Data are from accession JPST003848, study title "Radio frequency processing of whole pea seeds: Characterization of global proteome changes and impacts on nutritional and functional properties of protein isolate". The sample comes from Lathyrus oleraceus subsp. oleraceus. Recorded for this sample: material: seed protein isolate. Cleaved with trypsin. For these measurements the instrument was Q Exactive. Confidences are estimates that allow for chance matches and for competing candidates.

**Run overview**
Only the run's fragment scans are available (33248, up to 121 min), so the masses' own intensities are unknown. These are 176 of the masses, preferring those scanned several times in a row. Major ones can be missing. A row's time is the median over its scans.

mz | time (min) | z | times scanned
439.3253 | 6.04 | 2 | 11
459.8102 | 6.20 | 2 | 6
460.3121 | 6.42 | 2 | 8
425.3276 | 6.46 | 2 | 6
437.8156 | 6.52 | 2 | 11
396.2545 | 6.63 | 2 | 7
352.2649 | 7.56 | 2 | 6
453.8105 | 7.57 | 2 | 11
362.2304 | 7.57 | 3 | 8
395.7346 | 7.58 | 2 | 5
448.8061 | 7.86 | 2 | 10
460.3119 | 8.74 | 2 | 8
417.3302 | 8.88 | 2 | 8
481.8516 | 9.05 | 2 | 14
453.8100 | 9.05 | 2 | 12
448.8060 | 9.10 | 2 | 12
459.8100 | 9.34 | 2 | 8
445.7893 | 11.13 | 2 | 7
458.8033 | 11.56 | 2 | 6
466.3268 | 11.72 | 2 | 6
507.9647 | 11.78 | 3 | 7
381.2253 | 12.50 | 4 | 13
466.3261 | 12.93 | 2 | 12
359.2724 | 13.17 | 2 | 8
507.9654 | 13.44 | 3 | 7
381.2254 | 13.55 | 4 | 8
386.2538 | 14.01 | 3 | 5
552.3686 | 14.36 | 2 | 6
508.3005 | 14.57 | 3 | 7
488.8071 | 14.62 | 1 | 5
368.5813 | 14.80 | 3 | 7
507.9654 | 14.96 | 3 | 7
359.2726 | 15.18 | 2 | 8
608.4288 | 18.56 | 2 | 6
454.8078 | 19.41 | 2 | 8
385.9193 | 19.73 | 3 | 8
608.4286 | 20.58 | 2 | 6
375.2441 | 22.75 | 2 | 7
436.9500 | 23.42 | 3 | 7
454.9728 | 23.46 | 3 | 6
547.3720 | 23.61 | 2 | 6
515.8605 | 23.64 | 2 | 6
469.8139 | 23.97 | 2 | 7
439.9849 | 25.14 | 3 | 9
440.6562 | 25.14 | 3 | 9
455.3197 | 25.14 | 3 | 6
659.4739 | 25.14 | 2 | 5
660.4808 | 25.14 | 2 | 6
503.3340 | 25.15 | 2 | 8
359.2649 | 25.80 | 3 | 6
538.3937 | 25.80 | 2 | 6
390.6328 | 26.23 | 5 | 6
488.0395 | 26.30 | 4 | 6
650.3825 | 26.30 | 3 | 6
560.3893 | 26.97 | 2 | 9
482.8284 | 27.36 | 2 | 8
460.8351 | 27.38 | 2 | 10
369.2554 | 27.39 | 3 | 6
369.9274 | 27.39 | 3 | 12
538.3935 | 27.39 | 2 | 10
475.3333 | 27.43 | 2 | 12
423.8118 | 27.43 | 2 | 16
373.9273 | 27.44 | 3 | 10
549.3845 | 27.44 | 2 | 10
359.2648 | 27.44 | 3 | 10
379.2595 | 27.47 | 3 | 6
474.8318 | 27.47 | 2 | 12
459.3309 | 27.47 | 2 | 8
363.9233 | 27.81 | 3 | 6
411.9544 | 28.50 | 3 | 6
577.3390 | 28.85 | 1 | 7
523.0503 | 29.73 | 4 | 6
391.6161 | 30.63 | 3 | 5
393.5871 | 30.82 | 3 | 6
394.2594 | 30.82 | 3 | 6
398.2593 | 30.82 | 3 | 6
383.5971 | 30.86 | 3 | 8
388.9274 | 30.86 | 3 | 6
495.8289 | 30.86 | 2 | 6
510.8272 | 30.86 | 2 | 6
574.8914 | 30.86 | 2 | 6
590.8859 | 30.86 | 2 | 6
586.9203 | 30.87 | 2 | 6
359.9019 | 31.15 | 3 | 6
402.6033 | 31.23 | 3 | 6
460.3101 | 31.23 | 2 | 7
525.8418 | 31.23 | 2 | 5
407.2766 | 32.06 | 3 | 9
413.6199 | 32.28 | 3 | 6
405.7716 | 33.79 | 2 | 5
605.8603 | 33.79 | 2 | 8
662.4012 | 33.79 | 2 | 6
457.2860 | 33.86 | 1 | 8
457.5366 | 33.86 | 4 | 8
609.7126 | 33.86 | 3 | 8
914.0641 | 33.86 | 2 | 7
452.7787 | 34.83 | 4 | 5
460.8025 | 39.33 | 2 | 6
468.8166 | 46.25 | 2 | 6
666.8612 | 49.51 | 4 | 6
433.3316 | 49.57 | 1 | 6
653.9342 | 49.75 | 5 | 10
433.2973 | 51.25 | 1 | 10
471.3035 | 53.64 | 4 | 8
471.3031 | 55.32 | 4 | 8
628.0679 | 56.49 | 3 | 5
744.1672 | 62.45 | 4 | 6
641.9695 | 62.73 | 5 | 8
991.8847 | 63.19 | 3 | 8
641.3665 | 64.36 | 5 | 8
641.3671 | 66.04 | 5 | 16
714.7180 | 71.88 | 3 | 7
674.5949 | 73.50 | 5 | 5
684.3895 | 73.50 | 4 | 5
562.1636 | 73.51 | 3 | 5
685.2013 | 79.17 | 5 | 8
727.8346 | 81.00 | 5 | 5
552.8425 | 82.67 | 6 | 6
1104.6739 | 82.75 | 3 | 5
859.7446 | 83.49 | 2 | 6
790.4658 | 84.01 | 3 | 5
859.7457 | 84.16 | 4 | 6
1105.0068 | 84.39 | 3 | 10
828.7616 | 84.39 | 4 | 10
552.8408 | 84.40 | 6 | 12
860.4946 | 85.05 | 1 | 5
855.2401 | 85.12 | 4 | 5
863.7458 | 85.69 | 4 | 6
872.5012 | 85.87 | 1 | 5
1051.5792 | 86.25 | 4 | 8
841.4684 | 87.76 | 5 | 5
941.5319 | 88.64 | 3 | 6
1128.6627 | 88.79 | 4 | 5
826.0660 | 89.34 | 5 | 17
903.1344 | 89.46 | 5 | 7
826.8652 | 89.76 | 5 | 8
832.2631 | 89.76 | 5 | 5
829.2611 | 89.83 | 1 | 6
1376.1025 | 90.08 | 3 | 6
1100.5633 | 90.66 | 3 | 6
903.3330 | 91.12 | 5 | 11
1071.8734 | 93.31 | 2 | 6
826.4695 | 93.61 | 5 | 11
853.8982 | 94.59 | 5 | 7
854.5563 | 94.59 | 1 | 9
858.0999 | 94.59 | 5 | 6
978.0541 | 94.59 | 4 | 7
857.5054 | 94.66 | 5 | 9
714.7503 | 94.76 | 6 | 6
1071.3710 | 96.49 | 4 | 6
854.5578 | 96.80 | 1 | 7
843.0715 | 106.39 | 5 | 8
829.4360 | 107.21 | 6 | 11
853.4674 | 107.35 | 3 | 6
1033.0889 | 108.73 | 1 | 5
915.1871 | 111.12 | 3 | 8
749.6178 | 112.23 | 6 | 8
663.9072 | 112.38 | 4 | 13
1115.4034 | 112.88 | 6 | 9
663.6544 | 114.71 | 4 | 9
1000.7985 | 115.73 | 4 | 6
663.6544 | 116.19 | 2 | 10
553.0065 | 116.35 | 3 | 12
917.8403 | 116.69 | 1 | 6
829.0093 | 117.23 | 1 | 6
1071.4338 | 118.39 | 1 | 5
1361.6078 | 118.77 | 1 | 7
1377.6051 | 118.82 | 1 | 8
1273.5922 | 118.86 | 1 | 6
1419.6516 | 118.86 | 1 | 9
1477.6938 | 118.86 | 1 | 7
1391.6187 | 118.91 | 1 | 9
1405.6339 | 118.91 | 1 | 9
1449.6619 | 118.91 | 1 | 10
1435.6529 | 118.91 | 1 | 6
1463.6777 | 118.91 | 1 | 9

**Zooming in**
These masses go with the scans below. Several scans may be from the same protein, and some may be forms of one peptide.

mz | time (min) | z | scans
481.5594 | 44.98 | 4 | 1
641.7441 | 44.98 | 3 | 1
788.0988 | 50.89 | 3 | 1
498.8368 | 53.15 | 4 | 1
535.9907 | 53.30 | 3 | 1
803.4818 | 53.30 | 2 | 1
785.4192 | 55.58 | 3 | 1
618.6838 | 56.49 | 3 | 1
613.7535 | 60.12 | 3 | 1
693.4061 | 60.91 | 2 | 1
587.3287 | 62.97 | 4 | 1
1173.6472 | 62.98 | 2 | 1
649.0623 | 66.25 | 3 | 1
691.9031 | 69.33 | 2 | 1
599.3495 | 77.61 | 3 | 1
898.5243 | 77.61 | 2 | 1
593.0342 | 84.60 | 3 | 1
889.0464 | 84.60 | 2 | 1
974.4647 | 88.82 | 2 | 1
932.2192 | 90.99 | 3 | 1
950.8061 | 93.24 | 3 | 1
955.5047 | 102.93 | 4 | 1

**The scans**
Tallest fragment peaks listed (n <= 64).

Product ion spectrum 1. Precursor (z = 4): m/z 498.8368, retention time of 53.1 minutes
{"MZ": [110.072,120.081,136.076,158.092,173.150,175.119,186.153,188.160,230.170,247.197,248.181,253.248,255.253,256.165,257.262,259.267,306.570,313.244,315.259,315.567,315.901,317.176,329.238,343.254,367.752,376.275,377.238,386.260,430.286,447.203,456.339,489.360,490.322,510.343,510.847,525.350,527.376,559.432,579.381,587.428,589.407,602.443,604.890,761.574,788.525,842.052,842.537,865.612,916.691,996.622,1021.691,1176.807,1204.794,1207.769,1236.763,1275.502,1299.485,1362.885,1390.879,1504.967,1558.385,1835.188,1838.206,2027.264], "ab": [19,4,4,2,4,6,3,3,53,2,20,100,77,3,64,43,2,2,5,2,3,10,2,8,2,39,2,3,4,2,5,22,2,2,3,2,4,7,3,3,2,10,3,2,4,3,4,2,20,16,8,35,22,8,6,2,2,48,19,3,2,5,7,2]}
Peak annotations: 136.076: immonium Y, 230.170: tag ion, 315.567: b2^3, 376.275: y1, 489.360: y2, 559.432: a1, 587.428: b1, 602.443: y3, 788.525: y4, 916.691: a2, 1176.807: a4, 1204.794: b4, 1362.885: a5, 1390.879: b5
First choice: [+229.1629]-K[+229.1629]K[+229.1629]PYWIIK[+229.1629], probability 95%
Source protein: Cysteine protease rd19d (KIW84_064902, A0A9D5A9N9)

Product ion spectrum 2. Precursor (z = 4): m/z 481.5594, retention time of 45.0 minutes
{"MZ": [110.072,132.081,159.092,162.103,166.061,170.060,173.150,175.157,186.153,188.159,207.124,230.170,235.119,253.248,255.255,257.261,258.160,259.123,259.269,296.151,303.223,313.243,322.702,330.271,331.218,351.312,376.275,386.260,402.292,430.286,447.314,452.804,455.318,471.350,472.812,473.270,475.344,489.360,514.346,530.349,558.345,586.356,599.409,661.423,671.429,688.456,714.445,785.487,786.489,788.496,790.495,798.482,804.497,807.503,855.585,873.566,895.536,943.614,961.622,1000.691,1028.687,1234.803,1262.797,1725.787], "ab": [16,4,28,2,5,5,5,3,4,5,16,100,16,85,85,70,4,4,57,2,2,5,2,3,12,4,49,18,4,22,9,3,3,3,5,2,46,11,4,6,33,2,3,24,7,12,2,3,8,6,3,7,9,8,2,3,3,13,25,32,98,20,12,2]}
Peak annotations: 110.072: immonium H, 159.092: immonium W, 230.170: tag ion, 303.223: a1, 322.702: y3-NH3^2, 331.218: b1, 376.275: y1, 402.292: a2, 430.286: b2, 475.344: y2, 530.349: a3, 558.345: b3, 599.409: int(QLK[+229.1629]), 661.423: y3, 671.429: b4, 788.496: y9-NH3^2, 798.482: y4, 895.536: y5, 1000.691: a5, 1028.687: b5, 1234.803: a7, 1262.797: b7
First choice: [+229.1629]-TVQLK[+229.1629]PHWVK[+229.1629], probability 99%
Source protein: Hsp70-Hsp90 organizing protein 2 (KIW84_025240, A0A9D4YIN8)

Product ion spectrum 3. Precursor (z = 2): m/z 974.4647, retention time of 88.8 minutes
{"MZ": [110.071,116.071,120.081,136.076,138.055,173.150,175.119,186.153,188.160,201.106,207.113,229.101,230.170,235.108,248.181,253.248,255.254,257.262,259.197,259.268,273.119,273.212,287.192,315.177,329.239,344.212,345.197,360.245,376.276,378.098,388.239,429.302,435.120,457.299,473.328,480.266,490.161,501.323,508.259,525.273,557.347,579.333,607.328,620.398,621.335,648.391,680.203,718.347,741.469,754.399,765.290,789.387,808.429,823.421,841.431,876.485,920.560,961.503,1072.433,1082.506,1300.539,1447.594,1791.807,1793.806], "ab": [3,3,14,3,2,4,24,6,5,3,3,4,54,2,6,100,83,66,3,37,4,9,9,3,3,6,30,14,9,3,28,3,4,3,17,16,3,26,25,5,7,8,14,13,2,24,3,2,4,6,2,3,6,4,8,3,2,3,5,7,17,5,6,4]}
Peak annotations: 120.081: immonium F, 175.119: y1, 230.170: tag ion, 259.197: a1, 273.119: y2-NH3, 287.192: b1, 360.245: a2, 378.098: int(PMC[+45.9877]), 388.239: b2, 435.120: int(PMC[+45.9877]G), 473.328: a3, 501.323: b3, 620.398: a4, 621.335: y5, 648.391: b4, 680.203: int(PMC[+45.9877]GMN), 718.347: y6-NH3, 876.485: b6, 1072.433: y9, 1082.506: b8, 1300.539: y11, 1447.594: y12
First choice: [+229.1629]-GTLFPMC[+45.9877]GMNLAFDR, probability 90%
Source protein: UDP-arabinopyranose mutase (KIW84_036192, A0A9D4Y4X1)

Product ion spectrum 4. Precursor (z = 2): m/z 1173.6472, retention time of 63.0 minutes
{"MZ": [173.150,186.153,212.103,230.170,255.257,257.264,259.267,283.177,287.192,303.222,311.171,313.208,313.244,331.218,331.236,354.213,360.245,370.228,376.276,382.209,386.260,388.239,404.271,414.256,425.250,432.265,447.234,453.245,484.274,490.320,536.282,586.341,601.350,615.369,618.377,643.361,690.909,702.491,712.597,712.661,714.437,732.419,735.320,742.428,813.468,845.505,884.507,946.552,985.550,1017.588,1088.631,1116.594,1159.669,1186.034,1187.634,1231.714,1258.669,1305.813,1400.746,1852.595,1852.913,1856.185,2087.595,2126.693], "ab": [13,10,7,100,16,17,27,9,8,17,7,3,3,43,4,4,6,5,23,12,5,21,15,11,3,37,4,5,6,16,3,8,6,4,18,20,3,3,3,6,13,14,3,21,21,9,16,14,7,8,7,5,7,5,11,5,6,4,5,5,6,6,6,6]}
Peak annotations: 212.103: int(PGG), 230.170: tag ion, 303.222: a1, 311.171: int(PGGV), 331.218: b1, 376.276: y1, 382.209: int(PGGVA), 404.271: a2, 414.256: b2-H2O, 432.265: b2, 453.245: int(PGGVAA), 490.320: y2, 586.341: b4, 601.350: y3-NH3, 615.369: a5, 618.377: y3, 643.361: b5, 714.437: a6, 732.419: y4, 742.428: b6, 813.468: b7, 845.505: y5, 884.507: b8, 946.552: y6, 985.550: b9, 1017.588: y7, 1088.631: y8, 1116.594: b10, 1159.669: y9, 1187.634: b11, 1258.669: b12, 1400.746: b14
First choice: [+229.1629]-TTPGGVAATMAAAATLNQNK[+229.1629], probability 99%
Source protein: SMP domain-containing protein (KIW84_061670, A0A9D4W6B4)

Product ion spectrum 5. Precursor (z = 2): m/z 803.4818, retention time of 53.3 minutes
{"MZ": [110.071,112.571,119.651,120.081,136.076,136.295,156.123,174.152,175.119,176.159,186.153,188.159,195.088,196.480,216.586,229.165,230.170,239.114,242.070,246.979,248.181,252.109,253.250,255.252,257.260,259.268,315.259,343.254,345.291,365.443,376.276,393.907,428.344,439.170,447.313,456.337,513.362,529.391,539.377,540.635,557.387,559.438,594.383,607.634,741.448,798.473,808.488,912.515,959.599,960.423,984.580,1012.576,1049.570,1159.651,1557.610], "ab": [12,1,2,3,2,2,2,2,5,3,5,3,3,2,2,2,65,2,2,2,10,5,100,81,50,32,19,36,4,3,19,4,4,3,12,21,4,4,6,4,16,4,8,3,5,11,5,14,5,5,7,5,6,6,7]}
Peak annotations: 110.071: immonium H, 120.081: immonium F, 230.170: tag ion, 315.259: a1, 343.254: b1, 376.276: y1, 428.344: a2, 447.313: y2, 456.337: b2, 529.391: a3, 539.377: b3-H2O, 557.387: b3, 594.383: y3, 741.448: y4, 798.473: y5, 808.488: b5, 912.515: y6, 984.580: a7, 1012.576: b7, 1049.570: y7, 1159.651: b8
First choice: [+229.1629]-LLTHNGFFAK[+229.1629], probability 99%
Source protein: (+)-6a-hydroxymaackiain 3-O-methyltransferase 1 (HMM1, O24305) (or a close relative)

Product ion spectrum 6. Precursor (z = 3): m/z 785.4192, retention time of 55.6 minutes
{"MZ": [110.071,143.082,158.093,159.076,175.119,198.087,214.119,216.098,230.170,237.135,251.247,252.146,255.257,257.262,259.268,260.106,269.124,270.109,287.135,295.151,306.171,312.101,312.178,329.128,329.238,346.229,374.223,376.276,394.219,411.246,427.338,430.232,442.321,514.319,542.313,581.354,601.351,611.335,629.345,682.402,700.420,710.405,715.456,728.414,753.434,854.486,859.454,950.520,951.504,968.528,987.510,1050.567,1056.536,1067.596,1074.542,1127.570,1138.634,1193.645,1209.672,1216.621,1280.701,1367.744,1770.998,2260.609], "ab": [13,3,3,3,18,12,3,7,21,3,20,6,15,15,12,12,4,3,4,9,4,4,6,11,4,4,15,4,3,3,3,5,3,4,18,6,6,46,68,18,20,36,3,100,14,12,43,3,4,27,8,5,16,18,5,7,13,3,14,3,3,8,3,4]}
Peak annotations: 110.071: immonium H, 143.082: int(AA), 158.093: y1-NH3, 159.076: int(AS), 175.119: y1, 198.087: int(QS-H2O), 214.119: int(VN), 216.098: int(QS), 230.170: tag ion, 237.135: int(VH), 260.106: int(MQ), 269.124: int(QSA-H2O), 287.135: int(QSA), 295.151: y2-NH3, 312.178: y2, 346.229: a2, 374.223: b2, 394.219: y3-NH3, 411.246: y3, 514.319: a4, 542.313: b4, 581.354: y5, 601.351: a5, 611.335: b5-H2O, 629.345: b5, 682.402: y6, 700.420: a6, 710.405: b6-H2O, 728.414: b6, 753.434: y7, 854.486: y8, 859.454: b7, 950.520: y9-H2O, 951.504: y9-NH3, 968.528: y9, 987.510: b8, 1050.567: y10-NH3, 1056.536: b9-H2O, 1067.596: y10, 1074.542: b9, 1127.570: b10-H2O, 1138.634: y11, 1209.672: y12, 1216.621: b11, 1280.701: y13, 1367.744: y14
First choice: [+229.1629]-GSPASVMQSAAAVNTATGLVHR, probability 99%
Source protein: SMP domain-containing protein (KIW84_061670, A0A9D4W6B4)

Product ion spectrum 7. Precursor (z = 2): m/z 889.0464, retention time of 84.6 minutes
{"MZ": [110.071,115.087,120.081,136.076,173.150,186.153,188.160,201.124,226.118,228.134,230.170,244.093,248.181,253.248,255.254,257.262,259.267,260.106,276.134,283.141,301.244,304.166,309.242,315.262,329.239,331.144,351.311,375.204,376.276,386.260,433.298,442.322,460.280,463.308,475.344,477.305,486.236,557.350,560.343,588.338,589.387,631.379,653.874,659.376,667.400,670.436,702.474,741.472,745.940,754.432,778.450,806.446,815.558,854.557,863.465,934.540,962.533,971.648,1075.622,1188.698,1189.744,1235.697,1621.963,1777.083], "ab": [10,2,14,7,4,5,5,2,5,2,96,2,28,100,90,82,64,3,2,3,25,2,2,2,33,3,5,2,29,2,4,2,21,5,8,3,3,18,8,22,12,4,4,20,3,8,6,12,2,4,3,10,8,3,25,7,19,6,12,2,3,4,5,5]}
Peak annotations: 120.081: immonium F, 230.170: tag ion, 276.134: int(AFG), 301.244: a1, 304.166: int(FGV), 329.239: b1, 331.144: int(MQA), 375.204: int(AFGV), 376.276: y1, 460.280: b2, 475.344: y2, 560.343: a3, 588.338: b3, 589.387: y3, 631.379: a4, 659.376: b4, 702.474: y4, 778.450: a5, 806.446: b5, 815.558: y5, 863.465: b6, 934.540: a7, 962.533: b7, 971.648: y7, 1075.622: b8, 1188.698: b9, 1189.744: y9, 1777.083: precursor
First choice: [+229.1629]-VMQAFGVLLNVK[+229.1629], probability 99%
Source protein: Hsp70-Hsp90 organizing protein 2 (KIW84_025240, A0A9D4YIN8)

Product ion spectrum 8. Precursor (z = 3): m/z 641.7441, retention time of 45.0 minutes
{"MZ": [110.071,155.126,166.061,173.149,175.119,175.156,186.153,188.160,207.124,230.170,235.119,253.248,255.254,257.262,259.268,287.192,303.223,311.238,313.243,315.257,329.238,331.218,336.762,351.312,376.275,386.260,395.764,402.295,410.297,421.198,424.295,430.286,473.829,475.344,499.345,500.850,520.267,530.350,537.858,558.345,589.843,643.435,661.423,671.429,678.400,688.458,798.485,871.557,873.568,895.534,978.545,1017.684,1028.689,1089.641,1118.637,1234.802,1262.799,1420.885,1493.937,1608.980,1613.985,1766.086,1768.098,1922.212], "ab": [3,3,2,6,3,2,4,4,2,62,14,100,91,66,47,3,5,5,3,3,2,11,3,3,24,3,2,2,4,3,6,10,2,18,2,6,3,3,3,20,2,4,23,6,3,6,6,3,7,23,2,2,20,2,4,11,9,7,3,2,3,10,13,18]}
The same neutral mass as scan 2, at another charge and at about the same time. Recurring here: scan 2's b4, b5, b7, y1, y2, y3, y4 and y5.
Peak annotations: 110.071: immonium H, 230.170: tag ion, 303.223: a1, 331.218: b1, 376.275: y1, 402.295: a2, 421.198: int(PHW), 430.286: b2, 475.344: y2, 520.267: int(PHWV), 530.350: a3, 558.345: b3, 643.435: a4, 661.423: y3, 671.429: b4, 798.485: y4, 895.534: y5, 1028.689: b5, 1234.802: a7, 1262.799: b7, 1493.937: y8
First choice: [+229.1629]-TVQLK[+229.1629]PHWVK[+229.1629], probability 99%
Source protein: Hsp70-Hsp90 organizing protein 2 (KIW84_025240, A0A9D4YIN8)

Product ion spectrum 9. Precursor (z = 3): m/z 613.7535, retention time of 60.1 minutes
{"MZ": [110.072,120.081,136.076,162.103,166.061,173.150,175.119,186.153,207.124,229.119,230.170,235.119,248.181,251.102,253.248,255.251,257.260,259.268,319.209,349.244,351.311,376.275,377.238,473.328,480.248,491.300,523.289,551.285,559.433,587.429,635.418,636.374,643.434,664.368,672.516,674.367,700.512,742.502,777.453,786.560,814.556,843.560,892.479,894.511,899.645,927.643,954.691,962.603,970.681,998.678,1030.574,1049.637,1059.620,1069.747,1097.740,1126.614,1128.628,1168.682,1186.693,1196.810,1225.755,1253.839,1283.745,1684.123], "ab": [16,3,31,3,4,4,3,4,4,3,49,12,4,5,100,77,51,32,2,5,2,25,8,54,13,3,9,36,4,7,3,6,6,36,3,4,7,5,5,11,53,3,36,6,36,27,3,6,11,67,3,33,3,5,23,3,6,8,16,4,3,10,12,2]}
Peak annotations: 230.170: tag ion, 376.275: y1, 473.328: y2, 559.433: a1, 587.429: b1, 643.434: y4, 672.516: a2, 700.512: b2, 742.502: y5, 786.560: a3, 814.556: b3, 899.645: a4, 927.643: b4, 970.681: a5, 998.678: b5, 1069.747: a6, 1097.740: b6, 1196.810: b7, 1253.839: b8
First choice: [+229.1629]-K[+229.1629]LNIAVVGIPK[+229.1629], probability 99%
Source protein: ATP-dependent 6-phosphofructokinase (PFK, A0A9D5AMG6)

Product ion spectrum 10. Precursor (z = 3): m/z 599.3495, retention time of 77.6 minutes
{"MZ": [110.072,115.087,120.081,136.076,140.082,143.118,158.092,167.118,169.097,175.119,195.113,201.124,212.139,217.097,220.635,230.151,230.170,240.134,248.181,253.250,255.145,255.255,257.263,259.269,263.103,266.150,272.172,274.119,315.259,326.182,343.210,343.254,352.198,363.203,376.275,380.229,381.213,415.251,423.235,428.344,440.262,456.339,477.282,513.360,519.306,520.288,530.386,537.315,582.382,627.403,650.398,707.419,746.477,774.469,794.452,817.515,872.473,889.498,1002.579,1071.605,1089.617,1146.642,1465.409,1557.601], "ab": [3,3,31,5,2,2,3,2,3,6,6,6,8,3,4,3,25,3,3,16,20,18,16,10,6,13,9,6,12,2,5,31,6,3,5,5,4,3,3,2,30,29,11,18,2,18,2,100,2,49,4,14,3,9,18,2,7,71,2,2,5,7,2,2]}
Peak annotations: 120.081: immonium F, 158.092: y1-NH3, 167.118: int(PP-CO), 169.097: int(PA), 175.119: y1, 195.113: int(PP), 201.124: int(LS), 220.635: y4^2, 230.170: tag ion, 255.145: y2-NH3, 263.103: int(FD), 266.150: int(PPA), 272.172: y2, 315.259: a1, 326.182: y3-NH3, 343.210: y3, 343.254: b1, 363.203: int(PPAP), 423.235: y4-NH3, 428.344: a2, 440.262: y4, 456.339: b2, 513.360: b3, 520.288: y5-NH3, 537.315: y5, 627.403: b4, 650.398: y6, 707.419: y7, 746.477: a5, 774.469: b5, 794.452: y8, 872.473: b6-NH3, 889.498: b6, 1002.579: b7, 1071.605: b8-H2O, 1089.617: b8, 1146.642: b9
First choice: [+229.1629]-LLGNFDLSGIPPAPR, probability 99%
Source protein: Luminal-binding protein 4 (KIW84_070671, A0A9D4ZUR5)

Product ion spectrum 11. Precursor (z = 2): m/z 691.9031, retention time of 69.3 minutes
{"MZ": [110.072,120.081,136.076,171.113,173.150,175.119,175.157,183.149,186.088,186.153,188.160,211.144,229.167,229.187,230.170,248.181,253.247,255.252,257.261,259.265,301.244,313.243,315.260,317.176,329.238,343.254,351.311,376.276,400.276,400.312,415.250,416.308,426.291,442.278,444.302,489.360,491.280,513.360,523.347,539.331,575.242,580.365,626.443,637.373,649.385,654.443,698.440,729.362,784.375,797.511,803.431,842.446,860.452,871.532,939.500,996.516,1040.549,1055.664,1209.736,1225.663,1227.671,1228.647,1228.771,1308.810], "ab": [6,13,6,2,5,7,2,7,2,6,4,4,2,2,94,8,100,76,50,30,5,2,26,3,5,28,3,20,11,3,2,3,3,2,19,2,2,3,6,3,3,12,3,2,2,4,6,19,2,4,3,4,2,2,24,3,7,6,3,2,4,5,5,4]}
Peak annotations: 120.081: immonium F, 230.170: tag ion, 315.260: a1, 343.254: b1, 376.276: y1, 416.308: a2, 426.291: b2-H2O, 444.302: b2, 513.360: a3, 523.347: y2, 580.365: y3, 626.443: a4, 654.443: b4, 729.362: y4, 803.431: b5, 842.446: y5, 860.452: b6, 939.500: y6, 1040.549: y7
First choice: [+229.1629]-ITPIC[+45.9877]GFK[+229.1629], probability 90%
Source protein: (+)-6a-hydroxymaackiain 3-O-methyltransferase 1 (HMM1, O24305) (or a close relative)
Apparently also in the isolation window: [+229.1629]-VAIGQVLLSVR/2 at m/z 692.45, with 175.119: y1, 400.276: b2, 698.440: b5, 797.511: b6, 871.532: y8, 1055.664: y10

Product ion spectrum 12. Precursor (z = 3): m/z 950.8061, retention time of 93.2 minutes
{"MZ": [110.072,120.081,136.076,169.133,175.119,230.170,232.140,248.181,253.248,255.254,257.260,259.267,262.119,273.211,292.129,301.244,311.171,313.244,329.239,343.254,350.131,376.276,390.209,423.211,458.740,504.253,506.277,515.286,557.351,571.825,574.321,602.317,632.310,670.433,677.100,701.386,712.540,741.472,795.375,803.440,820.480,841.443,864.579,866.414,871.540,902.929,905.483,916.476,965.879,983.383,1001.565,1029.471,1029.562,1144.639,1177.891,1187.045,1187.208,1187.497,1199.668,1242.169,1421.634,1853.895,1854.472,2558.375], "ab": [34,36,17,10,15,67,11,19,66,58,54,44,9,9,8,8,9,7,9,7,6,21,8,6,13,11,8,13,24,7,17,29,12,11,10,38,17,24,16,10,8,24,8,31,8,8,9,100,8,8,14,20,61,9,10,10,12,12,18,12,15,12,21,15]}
Peak annotations: 120.081: immonium F, 136.076: immonium Y, 175.119: y1, 230.170: tag ion, 232.140: y2, 262.119: int(GGF), 390.209: y4, 504.253: y5, 574.321: a4, 602.317: b4, 632.310: y6, 701.386: b5, 795.375: y7, 841.443: b7-H2O, 866.414: y8, 916.476: b8, 1001.565: a9, 1029.471: y9, 1029.562: b9, 1199.668: b11, 1421.634: y13
First choice: [+229.1629]-GPSMVTGGLIGVMGGFMYAYQNSAGR, probability 99%
Source protein: NADH-ubiquinone oxidoreductase 21kDa subunit N-terminal domain-containing protein (KIW84_014778, A0A9D5BNZ0)

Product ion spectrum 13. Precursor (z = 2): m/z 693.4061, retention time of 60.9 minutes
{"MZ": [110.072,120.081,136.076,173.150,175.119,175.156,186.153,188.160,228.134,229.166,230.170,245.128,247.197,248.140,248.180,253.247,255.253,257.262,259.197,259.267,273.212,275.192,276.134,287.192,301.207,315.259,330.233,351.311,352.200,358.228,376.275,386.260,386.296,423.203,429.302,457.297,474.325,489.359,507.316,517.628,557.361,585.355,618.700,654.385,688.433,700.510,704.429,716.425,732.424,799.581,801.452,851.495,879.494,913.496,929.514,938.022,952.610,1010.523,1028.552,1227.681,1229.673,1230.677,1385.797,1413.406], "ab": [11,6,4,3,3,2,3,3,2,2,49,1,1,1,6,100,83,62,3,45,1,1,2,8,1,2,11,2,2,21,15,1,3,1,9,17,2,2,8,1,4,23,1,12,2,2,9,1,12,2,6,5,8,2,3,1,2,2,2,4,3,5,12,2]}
Peak annotations: 120.081: immonium F, 230.170: tag ion, 259.197: a1, 287.192: b1, 330.233: a2, 358.228: b2, 376.275: y1, 423.203: int(QFF), 429.302: a3, 457.297: b3, 507.316: y2, 557.361: a4, 585.355: b4, 654.385: y3, 704.429: a5, 732.424: b5, 801.452: y4, 851.495: a6, 879.494: b6, 929.514: y5, 1010.523: b7, 1385.797: precursor
First choice: [+229.1629]-GAVQFFMK[+229.1629], probability 99%
Source protein: Hsp70-Hsp90 organizing protein 2 (KIW84_025240, A0A9D4YIN8)

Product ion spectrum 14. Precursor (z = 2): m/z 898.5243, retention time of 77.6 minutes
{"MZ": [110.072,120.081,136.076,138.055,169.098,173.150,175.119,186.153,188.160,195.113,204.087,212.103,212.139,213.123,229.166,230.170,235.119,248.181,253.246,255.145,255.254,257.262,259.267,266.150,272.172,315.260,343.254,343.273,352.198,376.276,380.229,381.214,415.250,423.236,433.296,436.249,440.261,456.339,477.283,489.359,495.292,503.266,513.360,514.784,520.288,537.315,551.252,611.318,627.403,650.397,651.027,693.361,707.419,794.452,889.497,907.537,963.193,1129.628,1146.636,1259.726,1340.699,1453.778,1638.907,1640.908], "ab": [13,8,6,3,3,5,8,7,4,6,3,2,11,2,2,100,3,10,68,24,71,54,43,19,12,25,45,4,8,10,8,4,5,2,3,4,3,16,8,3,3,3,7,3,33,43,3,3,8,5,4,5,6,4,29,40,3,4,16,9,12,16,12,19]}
The same neutral mass as scan 10, at another charge and at about the same time. Recurring here: that scan's b9, y1, y2, y4, y5, y6, y7 and y8.
Peak annotations: 120.081: immonium F, 169.098: int(PA), 175.119: y1, 195.113: int(PP), 230.170: tag ion, 255.145: y2-NH3, 266.150: int(PPA), 272.172: y2, 315.260: a1, 343.254: b1, 423.236: y4-NH3, 440.261: y4, 456.339: b2, 513.360: b3, 520.288: y5-NH3, 537.315: y5, 627.403: b4, 650.397: y6, 707.419: y7, 794.452: y8, 889.497: b6, 907.537: y9, 1146.636: b9, 1259.726: b10, 1340.699: y13, 1453.778: y14
First choice: [+229.1629]-LLGNFDLSGIPPAPR, probability 90%
Source protein: Luminal-binding protein 4 (KIW84_070671, A0A9D4ZUR5)

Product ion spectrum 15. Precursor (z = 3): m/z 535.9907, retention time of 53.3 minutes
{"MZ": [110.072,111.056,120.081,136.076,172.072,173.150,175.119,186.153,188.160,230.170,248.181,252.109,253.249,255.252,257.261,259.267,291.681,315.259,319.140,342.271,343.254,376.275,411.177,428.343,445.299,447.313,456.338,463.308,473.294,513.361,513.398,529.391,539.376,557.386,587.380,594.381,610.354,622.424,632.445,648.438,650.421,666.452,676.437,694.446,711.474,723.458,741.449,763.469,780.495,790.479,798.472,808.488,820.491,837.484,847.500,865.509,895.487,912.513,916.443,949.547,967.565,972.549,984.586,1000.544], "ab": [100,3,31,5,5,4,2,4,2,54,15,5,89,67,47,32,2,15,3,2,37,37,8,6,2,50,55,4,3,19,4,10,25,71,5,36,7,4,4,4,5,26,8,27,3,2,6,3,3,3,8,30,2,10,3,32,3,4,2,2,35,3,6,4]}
The same neutral mass as scan 5, in a different charge state and at about the same time. Recurring here: scan 5's b3, b5, y1, y2, y3, y4, y5 and y6.
Peak annotations: 110.072: immonium H, 120.081: immonium F, 172.072: int(NG), 230.170: tag ion, 252.109: int(HN), 315.259: a1, 319.140: int(NGF), 343.254: b1, 376.275: y1, 428.343: a2, 447.313: y2, 456.338: b2, 529.391: a3, 539.376: b3-H2O, 557.386: b3, 594.381: y3, 666.452: a4, 676.437: b4-H2O, 694.446: b4, 741.449: y4, 780.495: a5, 790.479: b5-H2O, 798.472: y5, 808.488: b5, 847.500: b6-H2O, 865.509: b6, 895.487: y6-NH3, 912.513: y6
First choice: [+229.1629]-LLTHNGFFAK[+229.1629], probability 99%
Source protein: (+)-6a-hydroxymaackiain 3-O-methyltransferase 1 (HMM1, O24305) (or a close relative)
Apparently also in the isolation window: [+229.1629]-VGSHLNYPLHAFISK[+229.1629]/4 at m/z 536.07, with 463.308: y2, 473.294: b3, 610.354: b4, 723.458: y4, 1000.544: b7

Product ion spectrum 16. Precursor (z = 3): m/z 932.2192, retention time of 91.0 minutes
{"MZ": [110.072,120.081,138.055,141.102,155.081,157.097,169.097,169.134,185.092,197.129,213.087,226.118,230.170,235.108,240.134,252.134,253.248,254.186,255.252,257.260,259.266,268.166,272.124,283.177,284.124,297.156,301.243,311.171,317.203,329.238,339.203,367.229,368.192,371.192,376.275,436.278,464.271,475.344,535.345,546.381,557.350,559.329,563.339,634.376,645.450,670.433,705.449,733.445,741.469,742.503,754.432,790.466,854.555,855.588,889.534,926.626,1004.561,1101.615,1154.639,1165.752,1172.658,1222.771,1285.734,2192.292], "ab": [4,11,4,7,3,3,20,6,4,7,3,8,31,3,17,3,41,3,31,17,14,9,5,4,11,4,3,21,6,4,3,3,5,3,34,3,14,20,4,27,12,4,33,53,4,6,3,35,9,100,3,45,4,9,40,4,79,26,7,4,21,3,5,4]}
Peak annotations: 120.081: immonium F, 141.102: int(PA-CO), 155.081: int(GP), 157.097: int(VG), 169.097: int(PA), 169.134: int(PV-CO), 185.092: int(DP-CO), 197.129: int(PV), 213.087: int(DP), 226.118: int(GPA), 230.170: tag ion, 240.134: int(PAA), 268.166: int(PVA), 272.124: int(GVD), 284.124: int(DPA), 297.156: int(GPAA), 311.171: int(GVGP), 317.203: b1, 371.192: int(VGVD), 376.275: y1, 436.278: a2, 464.271: b2, 475.344: y2, 535.345: a3, 546.381: y3, 563.339: b3, 634.376: b4, 645.450: y4, 705.449: a5, 733.445: b5, 742.503: y5, 790.466: b6, 855.588: y6, 889.534: b7, 926.626: y7, 1004.561: b8, 1101.615: b9, 1154.639: b10-H2O, 1165.752: y10, 1172.658: b10, 1222.771: y11, 1285.734: b11
First choice: [+229.1629]-SFVAVGVDPAIMGVGPAAAIPVAVK[+229.1629], probability 99%
Source protein: acetyl-CoA C-acyltransferase (KIW84_061310, A0A9D4W455)

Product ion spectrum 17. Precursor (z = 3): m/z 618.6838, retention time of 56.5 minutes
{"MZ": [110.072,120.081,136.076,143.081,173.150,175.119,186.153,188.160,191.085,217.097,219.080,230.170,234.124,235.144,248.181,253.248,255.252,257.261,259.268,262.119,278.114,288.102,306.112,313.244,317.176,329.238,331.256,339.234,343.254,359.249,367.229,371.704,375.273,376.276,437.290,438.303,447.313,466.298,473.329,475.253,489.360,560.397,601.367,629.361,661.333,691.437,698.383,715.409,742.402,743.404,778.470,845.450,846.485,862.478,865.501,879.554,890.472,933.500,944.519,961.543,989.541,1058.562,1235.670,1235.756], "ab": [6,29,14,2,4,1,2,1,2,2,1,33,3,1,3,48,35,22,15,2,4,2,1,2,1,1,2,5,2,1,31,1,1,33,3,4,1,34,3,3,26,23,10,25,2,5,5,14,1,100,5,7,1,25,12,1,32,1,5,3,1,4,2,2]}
Peak annotations: 110.072: immonium H, 120.081: immonium F, 136.076: immonium Y, 191.085: int(SM-CO), 219.080: int(SM), 230.170: tag ion, 234.124: int(NF-CO), 262.119: int(NF), 278.114: int(YN), 288.102: int(SSM-H2O), 306.112: int(SSM), 339.234: a1, 359.249: y1-NH3, 367.229: b1, 376.276: y1, 438.303: a2, 466.298: b2, 489.360: y2, 560.397: y3, 601.367: a3, 629.361: b3, 691.437: y4, 715.409: a4, 743.404: b4, 778.470: y5, 862.478: a5, 865.501: y6, 890.472: b5, 961.543: a6, 989.541: b6, 1058.562: b7-H2O
First choice: [+229.1629]-HVYNFVSSMALK[+229.1629], probability 99%
Source protein: (+)-6a-hydroxymaackiain 3-O-methyltransferase 1 (HMM1, O24305)

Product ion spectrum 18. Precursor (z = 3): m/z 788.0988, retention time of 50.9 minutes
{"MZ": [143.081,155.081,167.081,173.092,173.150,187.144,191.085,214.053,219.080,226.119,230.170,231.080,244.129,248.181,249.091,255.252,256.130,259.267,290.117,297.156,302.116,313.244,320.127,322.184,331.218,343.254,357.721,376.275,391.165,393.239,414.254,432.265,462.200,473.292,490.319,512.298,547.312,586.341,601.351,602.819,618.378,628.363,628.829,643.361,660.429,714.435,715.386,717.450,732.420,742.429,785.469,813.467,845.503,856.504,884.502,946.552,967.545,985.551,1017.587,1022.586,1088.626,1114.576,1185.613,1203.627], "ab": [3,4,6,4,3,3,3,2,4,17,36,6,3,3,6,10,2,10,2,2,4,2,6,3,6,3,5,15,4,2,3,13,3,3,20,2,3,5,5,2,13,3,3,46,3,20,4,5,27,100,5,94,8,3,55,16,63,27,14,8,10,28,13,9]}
Compared with scan 4, this peptide measures about 15.99 Da heavier. The peaks in common include scan 4's y1, y2, y3, y4, y5, y6, y7 and y8. Moved by the same mass: scan 4's b11 to 1203.627.
Peak annotations: 143.081: int(AA), 155.081: int(PG), 173.092: int(AT), 191.085: int(M[+15.9949]A-CO), 219.080: int(M[+15.9949]A), 226.119: int(AAT-H2O), 230.170: tag ion, 231.080: int(TM[+15.9949]-H2O), 244.129: int(AAT), 249.091: int(TM[+15.9949]), 256.130: int(TPG), 290.117: int(M[+15.9949]AA), 302.116: int(ATM[+15.9949]-H2O), 320.127: int(ATM[+15.9949]), 331.218: b1, 376.275: y1, 391.165: int(AATM[+15.9949]), 414.254: b2-H2O, 432.265: b2, 473.292: y2-NH3, 490.319: y2, 586.341: b4, 601.351: y3-NH3, 618.378: y3, 643.361: b5, 714.435: a6, 715.386: y4-NH3, 732.420: y4, 742.429: b6, 785.469: a7, 813.467: b7, 845.503: y5, 856.504: a8, 884.502: b8, 946.552: y6, 967.545: b9-H2O, 985.551: b9, 1017.587: y7, 1088.626: y8, 1114.576: b10-H2O, 1185.613: b11-H2O, 1203.627: b11
First choice: [+229.1629]-TTPGGVAATM[+15.9949]AAAATLNQNK[+229.1629], probability 99%
Source protein: SMP domain-containing protein (KIW84_061670, A0A9D4W6B4)

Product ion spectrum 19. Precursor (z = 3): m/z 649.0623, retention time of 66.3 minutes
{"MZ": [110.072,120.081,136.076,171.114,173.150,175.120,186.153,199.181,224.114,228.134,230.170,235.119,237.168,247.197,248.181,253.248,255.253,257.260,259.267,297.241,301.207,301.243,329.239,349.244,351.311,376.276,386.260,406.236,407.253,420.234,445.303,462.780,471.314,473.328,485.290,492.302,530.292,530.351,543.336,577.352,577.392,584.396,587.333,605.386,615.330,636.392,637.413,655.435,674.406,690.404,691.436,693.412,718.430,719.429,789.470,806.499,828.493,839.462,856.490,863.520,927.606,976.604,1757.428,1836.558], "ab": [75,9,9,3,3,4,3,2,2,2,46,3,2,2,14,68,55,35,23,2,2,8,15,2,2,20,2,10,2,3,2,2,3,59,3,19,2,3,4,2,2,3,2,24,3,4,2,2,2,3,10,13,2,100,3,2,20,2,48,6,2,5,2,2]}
Peak annotations: 110.072: immonium H, 136.076: immonium Y, 171.114: int(LG), 228.134: int(LN), 230.170: tag ion, 237.168: y2^2, 301.243: a1, 329.239: b1, 376.276: y1, 420.234: b5-NH3^2, 473.328: y2, 485.290: b6^2, 492.302: b2, 577.392: a3, 605.386: b3, 636.392: y3, 691.436: a4, 693.412: y4, 719.429: b4, 789.470: y5-NH3, 806.499: y5, 828.493: a5, 839.462: b5-NH3, 856.490: b5, 863.520: y6, 976.604: y7
First choice: [+229.1629]-VYLNHILGIGYPK[+229.1629], probability 99%
Source protein: Calcium-dependent phosphotriesterase superfamily protein (KIW84_064410, A0A9D4WA56)

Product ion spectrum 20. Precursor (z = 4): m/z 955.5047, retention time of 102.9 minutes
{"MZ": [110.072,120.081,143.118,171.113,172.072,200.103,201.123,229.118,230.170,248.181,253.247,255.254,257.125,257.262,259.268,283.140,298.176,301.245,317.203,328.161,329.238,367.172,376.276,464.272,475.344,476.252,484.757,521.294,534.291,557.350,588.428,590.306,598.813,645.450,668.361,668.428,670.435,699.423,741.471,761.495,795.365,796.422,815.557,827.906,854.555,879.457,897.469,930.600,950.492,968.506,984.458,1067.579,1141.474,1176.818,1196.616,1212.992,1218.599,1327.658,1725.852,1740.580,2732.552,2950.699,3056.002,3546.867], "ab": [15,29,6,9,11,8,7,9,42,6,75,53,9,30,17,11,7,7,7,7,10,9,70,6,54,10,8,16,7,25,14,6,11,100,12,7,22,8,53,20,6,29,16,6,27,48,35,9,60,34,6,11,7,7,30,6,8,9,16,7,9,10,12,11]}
Peak annotations: 110.072: immonium H, 120.081: immonium F, 143.118: int(AV-CO), 171.113: int(AV), 172.072: int(NG), 200.103: int(AQ), 201.123: int(IS), 229.118: int(VE), 230.170: tag ion, 257.125: int(QQ), 317.203: b1, 328.161: int(AQQ), 367.172: int(SAAH), 376.276: y1, 464.272: b2, 475.344: y2, 521.294: b3, 588.428: y3, 645.450: y4, 668.361: b4, 796.422: b5, 815.557: y6, 879.457: b6-H2O, 897.469: b6, 950.492: b7-H2O, 968.506: b7, 1067.579: b8, 1196.616: b9, 1327.658: b10, 1725.852: b14
First choice: [+229.1629]-SFGFQTAVEMAQQAISAAHVEAESAVNGIGLVK[+229.1629], probability 90%
Source protein: ATP-dependent 6-phosphofructokinase (PFK, A0A9D5AMG6)

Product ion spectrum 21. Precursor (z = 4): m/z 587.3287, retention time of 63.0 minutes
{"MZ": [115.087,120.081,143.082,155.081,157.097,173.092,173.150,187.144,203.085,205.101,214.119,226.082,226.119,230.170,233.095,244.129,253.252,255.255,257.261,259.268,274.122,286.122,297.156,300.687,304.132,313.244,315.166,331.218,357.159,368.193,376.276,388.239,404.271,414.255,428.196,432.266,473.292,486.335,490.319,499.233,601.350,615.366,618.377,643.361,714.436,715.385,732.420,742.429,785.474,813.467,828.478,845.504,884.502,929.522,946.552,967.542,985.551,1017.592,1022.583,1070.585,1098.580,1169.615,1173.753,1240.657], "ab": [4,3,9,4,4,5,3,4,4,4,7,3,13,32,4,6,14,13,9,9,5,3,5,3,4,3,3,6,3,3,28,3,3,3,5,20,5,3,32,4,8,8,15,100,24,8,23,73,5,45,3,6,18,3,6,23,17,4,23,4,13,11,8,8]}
Same neutral mass as scan 4, at another charge and at about the same time. Recurring here: that scan's b9, y1, y2, y3, y4, y5, y6 and y7.
Peak annotations: 115.087: int(AA-CO), 143.082: int(AA), 155.081: int(PG), 157.097: int(GV), 173.092: int(AT), 203.085: int(MA), 205.101: int(TM-CO), 214.119: int(GGV), 226.119: int(AAT-H2O), 230.170: tag ion, 233.095: int(TM), 244.129: int(AAT), 274.122: int(MAA), 286.122: int(ATM-H2O), 304.132: int(ATM), 315.166: int(AAAT), 331.218: b1, 376.276: y1, 404.271: a2, 414.255: b2-H2O, 432.266: b2, 473.292: y2-NH3, 490.319: y2, 601.350: y3-NH3, 615.366: a5, 618.377: y3, 643.361: b5, 714.436: a6, 732.420: y4, 742.429: b6, 785.474: a7, 813.467: b7, 828.478: y5-NH3, 845.504: y5, 884.502: b8, 929.522: y6-NH3, 946.552: y6, 967.542: b9-H2O, 985.551: b9, 1017.592: y7, 1098.580: b10-H2O, 1169.615: b11-H2O, 1240.657: b12-H2O
First choice: [+229.1629]-TTPGGVAATMAAAATLNQNK[+229.1629], probability 99%
Source protein: SMP domain-containing protein (KIW84_061670, A0A9D4W6B4)

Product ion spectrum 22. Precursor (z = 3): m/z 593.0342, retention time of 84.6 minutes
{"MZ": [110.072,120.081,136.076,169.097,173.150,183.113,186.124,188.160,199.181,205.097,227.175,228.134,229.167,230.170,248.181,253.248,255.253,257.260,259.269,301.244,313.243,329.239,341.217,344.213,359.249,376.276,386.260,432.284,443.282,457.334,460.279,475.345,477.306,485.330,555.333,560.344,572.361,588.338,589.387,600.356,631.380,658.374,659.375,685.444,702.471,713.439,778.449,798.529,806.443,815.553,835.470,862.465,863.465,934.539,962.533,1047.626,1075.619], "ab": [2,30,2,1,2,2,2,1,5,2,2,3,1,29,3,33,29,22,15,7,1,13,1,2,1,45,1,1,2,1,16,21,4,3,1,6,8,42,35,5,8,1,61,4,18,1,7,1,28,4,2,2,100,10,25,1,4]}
Same neutral mass as scan 7, in a different charge state and at about the same time. The peaks in common include scan 7's b6, b7, b8, y1, y2, y3, y4 and y5.
Peak annotations: 120.081: immonium F, 199.181: int(LL-CO), 205.097: int(FG), 227.175: int(LL), 228.134: int(LN), 230.170: tag ion, 301.244: a1, 329.239: b1, 341.217: int(LLN), 359.249: y1-NH3, 376.276: y1, 432.284: a2, 457.334: y2-H2O, 460.279: b2, 475.345: y2, 560.344: a3, 572.361: y3-NH3, 588.338: b3, 589.387: y3, 631.380: a4, 659.375: b4, 685.444: y4-NH3, 702.471: y4, 778.449: a5, 798.529: y5-NH3, 806.443: b5, 815.553: y5, 835.470: a6, 863.465: b6, 934.539: a7, 962.533: b7, 1047.626: a8, 1075.619: b8
First choice: [+229.1629]-VMQAFGVLLNVK[+229.1629], probability 99%
Source protein: Hsp70-Hsp90 organizing protein 2 (KIW84_025240, A0A9D4YIN8)

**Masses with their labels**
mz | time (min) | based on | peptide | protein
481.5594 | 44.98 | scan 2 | [+229.1629]-TVQLK[+229.1629]PHWVK[+229.1629] | Hsp70-Hsp90 organizing protein 2 (A0A9D4YIN8)
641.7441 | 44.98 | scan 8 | [+229.1629]-TVQLK[+229.1629]PHWVK[+229.1629] | Hsp70-Hsp90 organizing protein 2 (A0A9D4YIN8)
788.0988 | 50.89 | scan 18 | [+229.1629]-TTPGGVAATM[+15.9949]AAAATLNQNK[+229.1629] | SMP domain-containing protein (A0A9D4W6B4)
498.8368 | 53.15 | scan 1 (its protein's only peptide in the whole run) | [+229.1629]-K[+229.1629]K[+229.1629]PYWIIK[+229.1629] | Cysteine protease rd19d (A0A9D5A9N9) (rests on one peptide)
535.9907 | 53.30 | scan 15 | [+229.1629]-LLTHNGFFAK[+229.1629] | HMM1 (or a close relative)
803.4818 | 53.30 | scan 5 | [+229.1629]-LLTHNGFFAK[+229.1629] | HMM1 (or a close relative)
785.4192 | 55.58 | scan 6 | [+229.1629]-GSPASVMQSAAAVNTATGLVHR | SMP domain-containing protein (A0A9D4W6B4)
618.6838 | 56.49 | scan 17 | [+229.1629]-HVYNFVSSMALK[+229.1629] | HMM1
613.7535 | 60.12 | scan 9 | [+229.1629]-K[+229.1629]LNIAVVGIPK[+229.1629] | PFK
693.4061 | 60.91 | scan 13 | [+229.1629]-GAVQFFMK[+229.1629] | Hsp70-Hsp90 organizing protein 2 (A0A9D4YIN8)
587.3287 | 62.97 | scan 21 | [+229.1629]-TTPGGVAATMAAAATLNQNK[+229.1629] | SMP domain-containing protein (A0A9D4W6B4)
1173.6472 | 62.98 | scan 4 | [+229.1629]-TTPGGVAATMAAAATLNQNK[+229.1629] | SMP domain-containing protein (A0A9D4W6B4)
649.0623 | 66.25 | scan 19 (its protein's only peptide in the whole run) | [+229.1629]-VYLNHILGIGYPK[+229.1629] | Calcium-dependent phosphotriesterase superfamily protein (A0A9D4WA56) (rests on one peptide)
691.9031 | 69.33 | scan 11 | [+229.1629]-ITPIC[+45.9877]GFK[+229.1629] | HMM1 (or a close relative)
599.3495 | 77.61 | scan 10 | [+229.1629]-LLGNFDLSGIPPAPR | Luminal-binding protein 4 (A0A9D4ZUR5)
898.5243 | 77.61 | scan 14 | [+229.1629]-LLGNFDLSGIPPAPR | Luminal-binding protein 4 (A0A9D4ZUR5)
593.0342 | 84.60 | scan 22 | [+229.1629]-VMQAFGVLLNVK[+229.1629] | Hsp70-Hsp90 organizing protein 2 (A0A9D4YIN8)
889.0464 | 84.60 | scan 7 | [+229.1629]-VMQAFGVLLNVK[+229.1629] | Hsp70-Hsp90 organizing protein 2 (A0A9D4YIN8)
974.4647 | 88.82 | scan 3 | [+229.1629]-GTLFPMC[+45.9877]GMNLAFDR | UDP-arabinopyranose mutase (A0A9D4Y4X1)
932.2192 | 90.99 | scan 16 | [+229.1629]-SFVAVGVDPAIMGVGPAAAIPVAVK[+229.1629] | acetyl-CoA C-acyltransferase (A0A9D4W455)
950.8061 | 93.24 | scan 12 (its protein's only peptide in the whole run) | [+229.1629]-GPSMVTGGLIGVMGGFMYAYQNSAGR | NADH-ubiquinone oxidoreductase 21kDa subunit N-terminal domain-containing protein (A0A9D5BNZ0) (rests on one peptide)
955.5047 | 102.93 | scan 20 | [+229.1629]-SFGFQTAVEMAQQAISAAHVEAESAVNGIGLVK[+229.1629] | PFK

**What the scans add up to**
- Scans 2, 7, 8, 13 and 22: 3 peptides of Hsp70-Hsp90 organizing protein 2 (KIW84_025240, A0A9D4YIN8). These scans cover residues 62-71, 183-194 and 466-473 of its 580 residues.
- Scans 4, 6, 18 and 21: 2 peptides of SMP domain-containing protein (KIW84_061670, A0A9D4W6B4). These scans cover residues 59-80 and 242-261 of its 265 residues.
- Scans 5, 11, 15 and 17: 3 peptides of (+)-6a-hydroxymaackiain 3-O-methyltransferase 1 (HMM1, O24305). These scans cover residues 23-34, 77-86 and 346-353 of its 360 residues. 2 of the peptides could also come from a close relative.
- Scans 9 and 20: 2 peptides of ATP-dependent 6-phosphofructokinase (PFK, A0A9D5AMG6). These scans cover residues 204-214 and 226-258 of its 453 residues.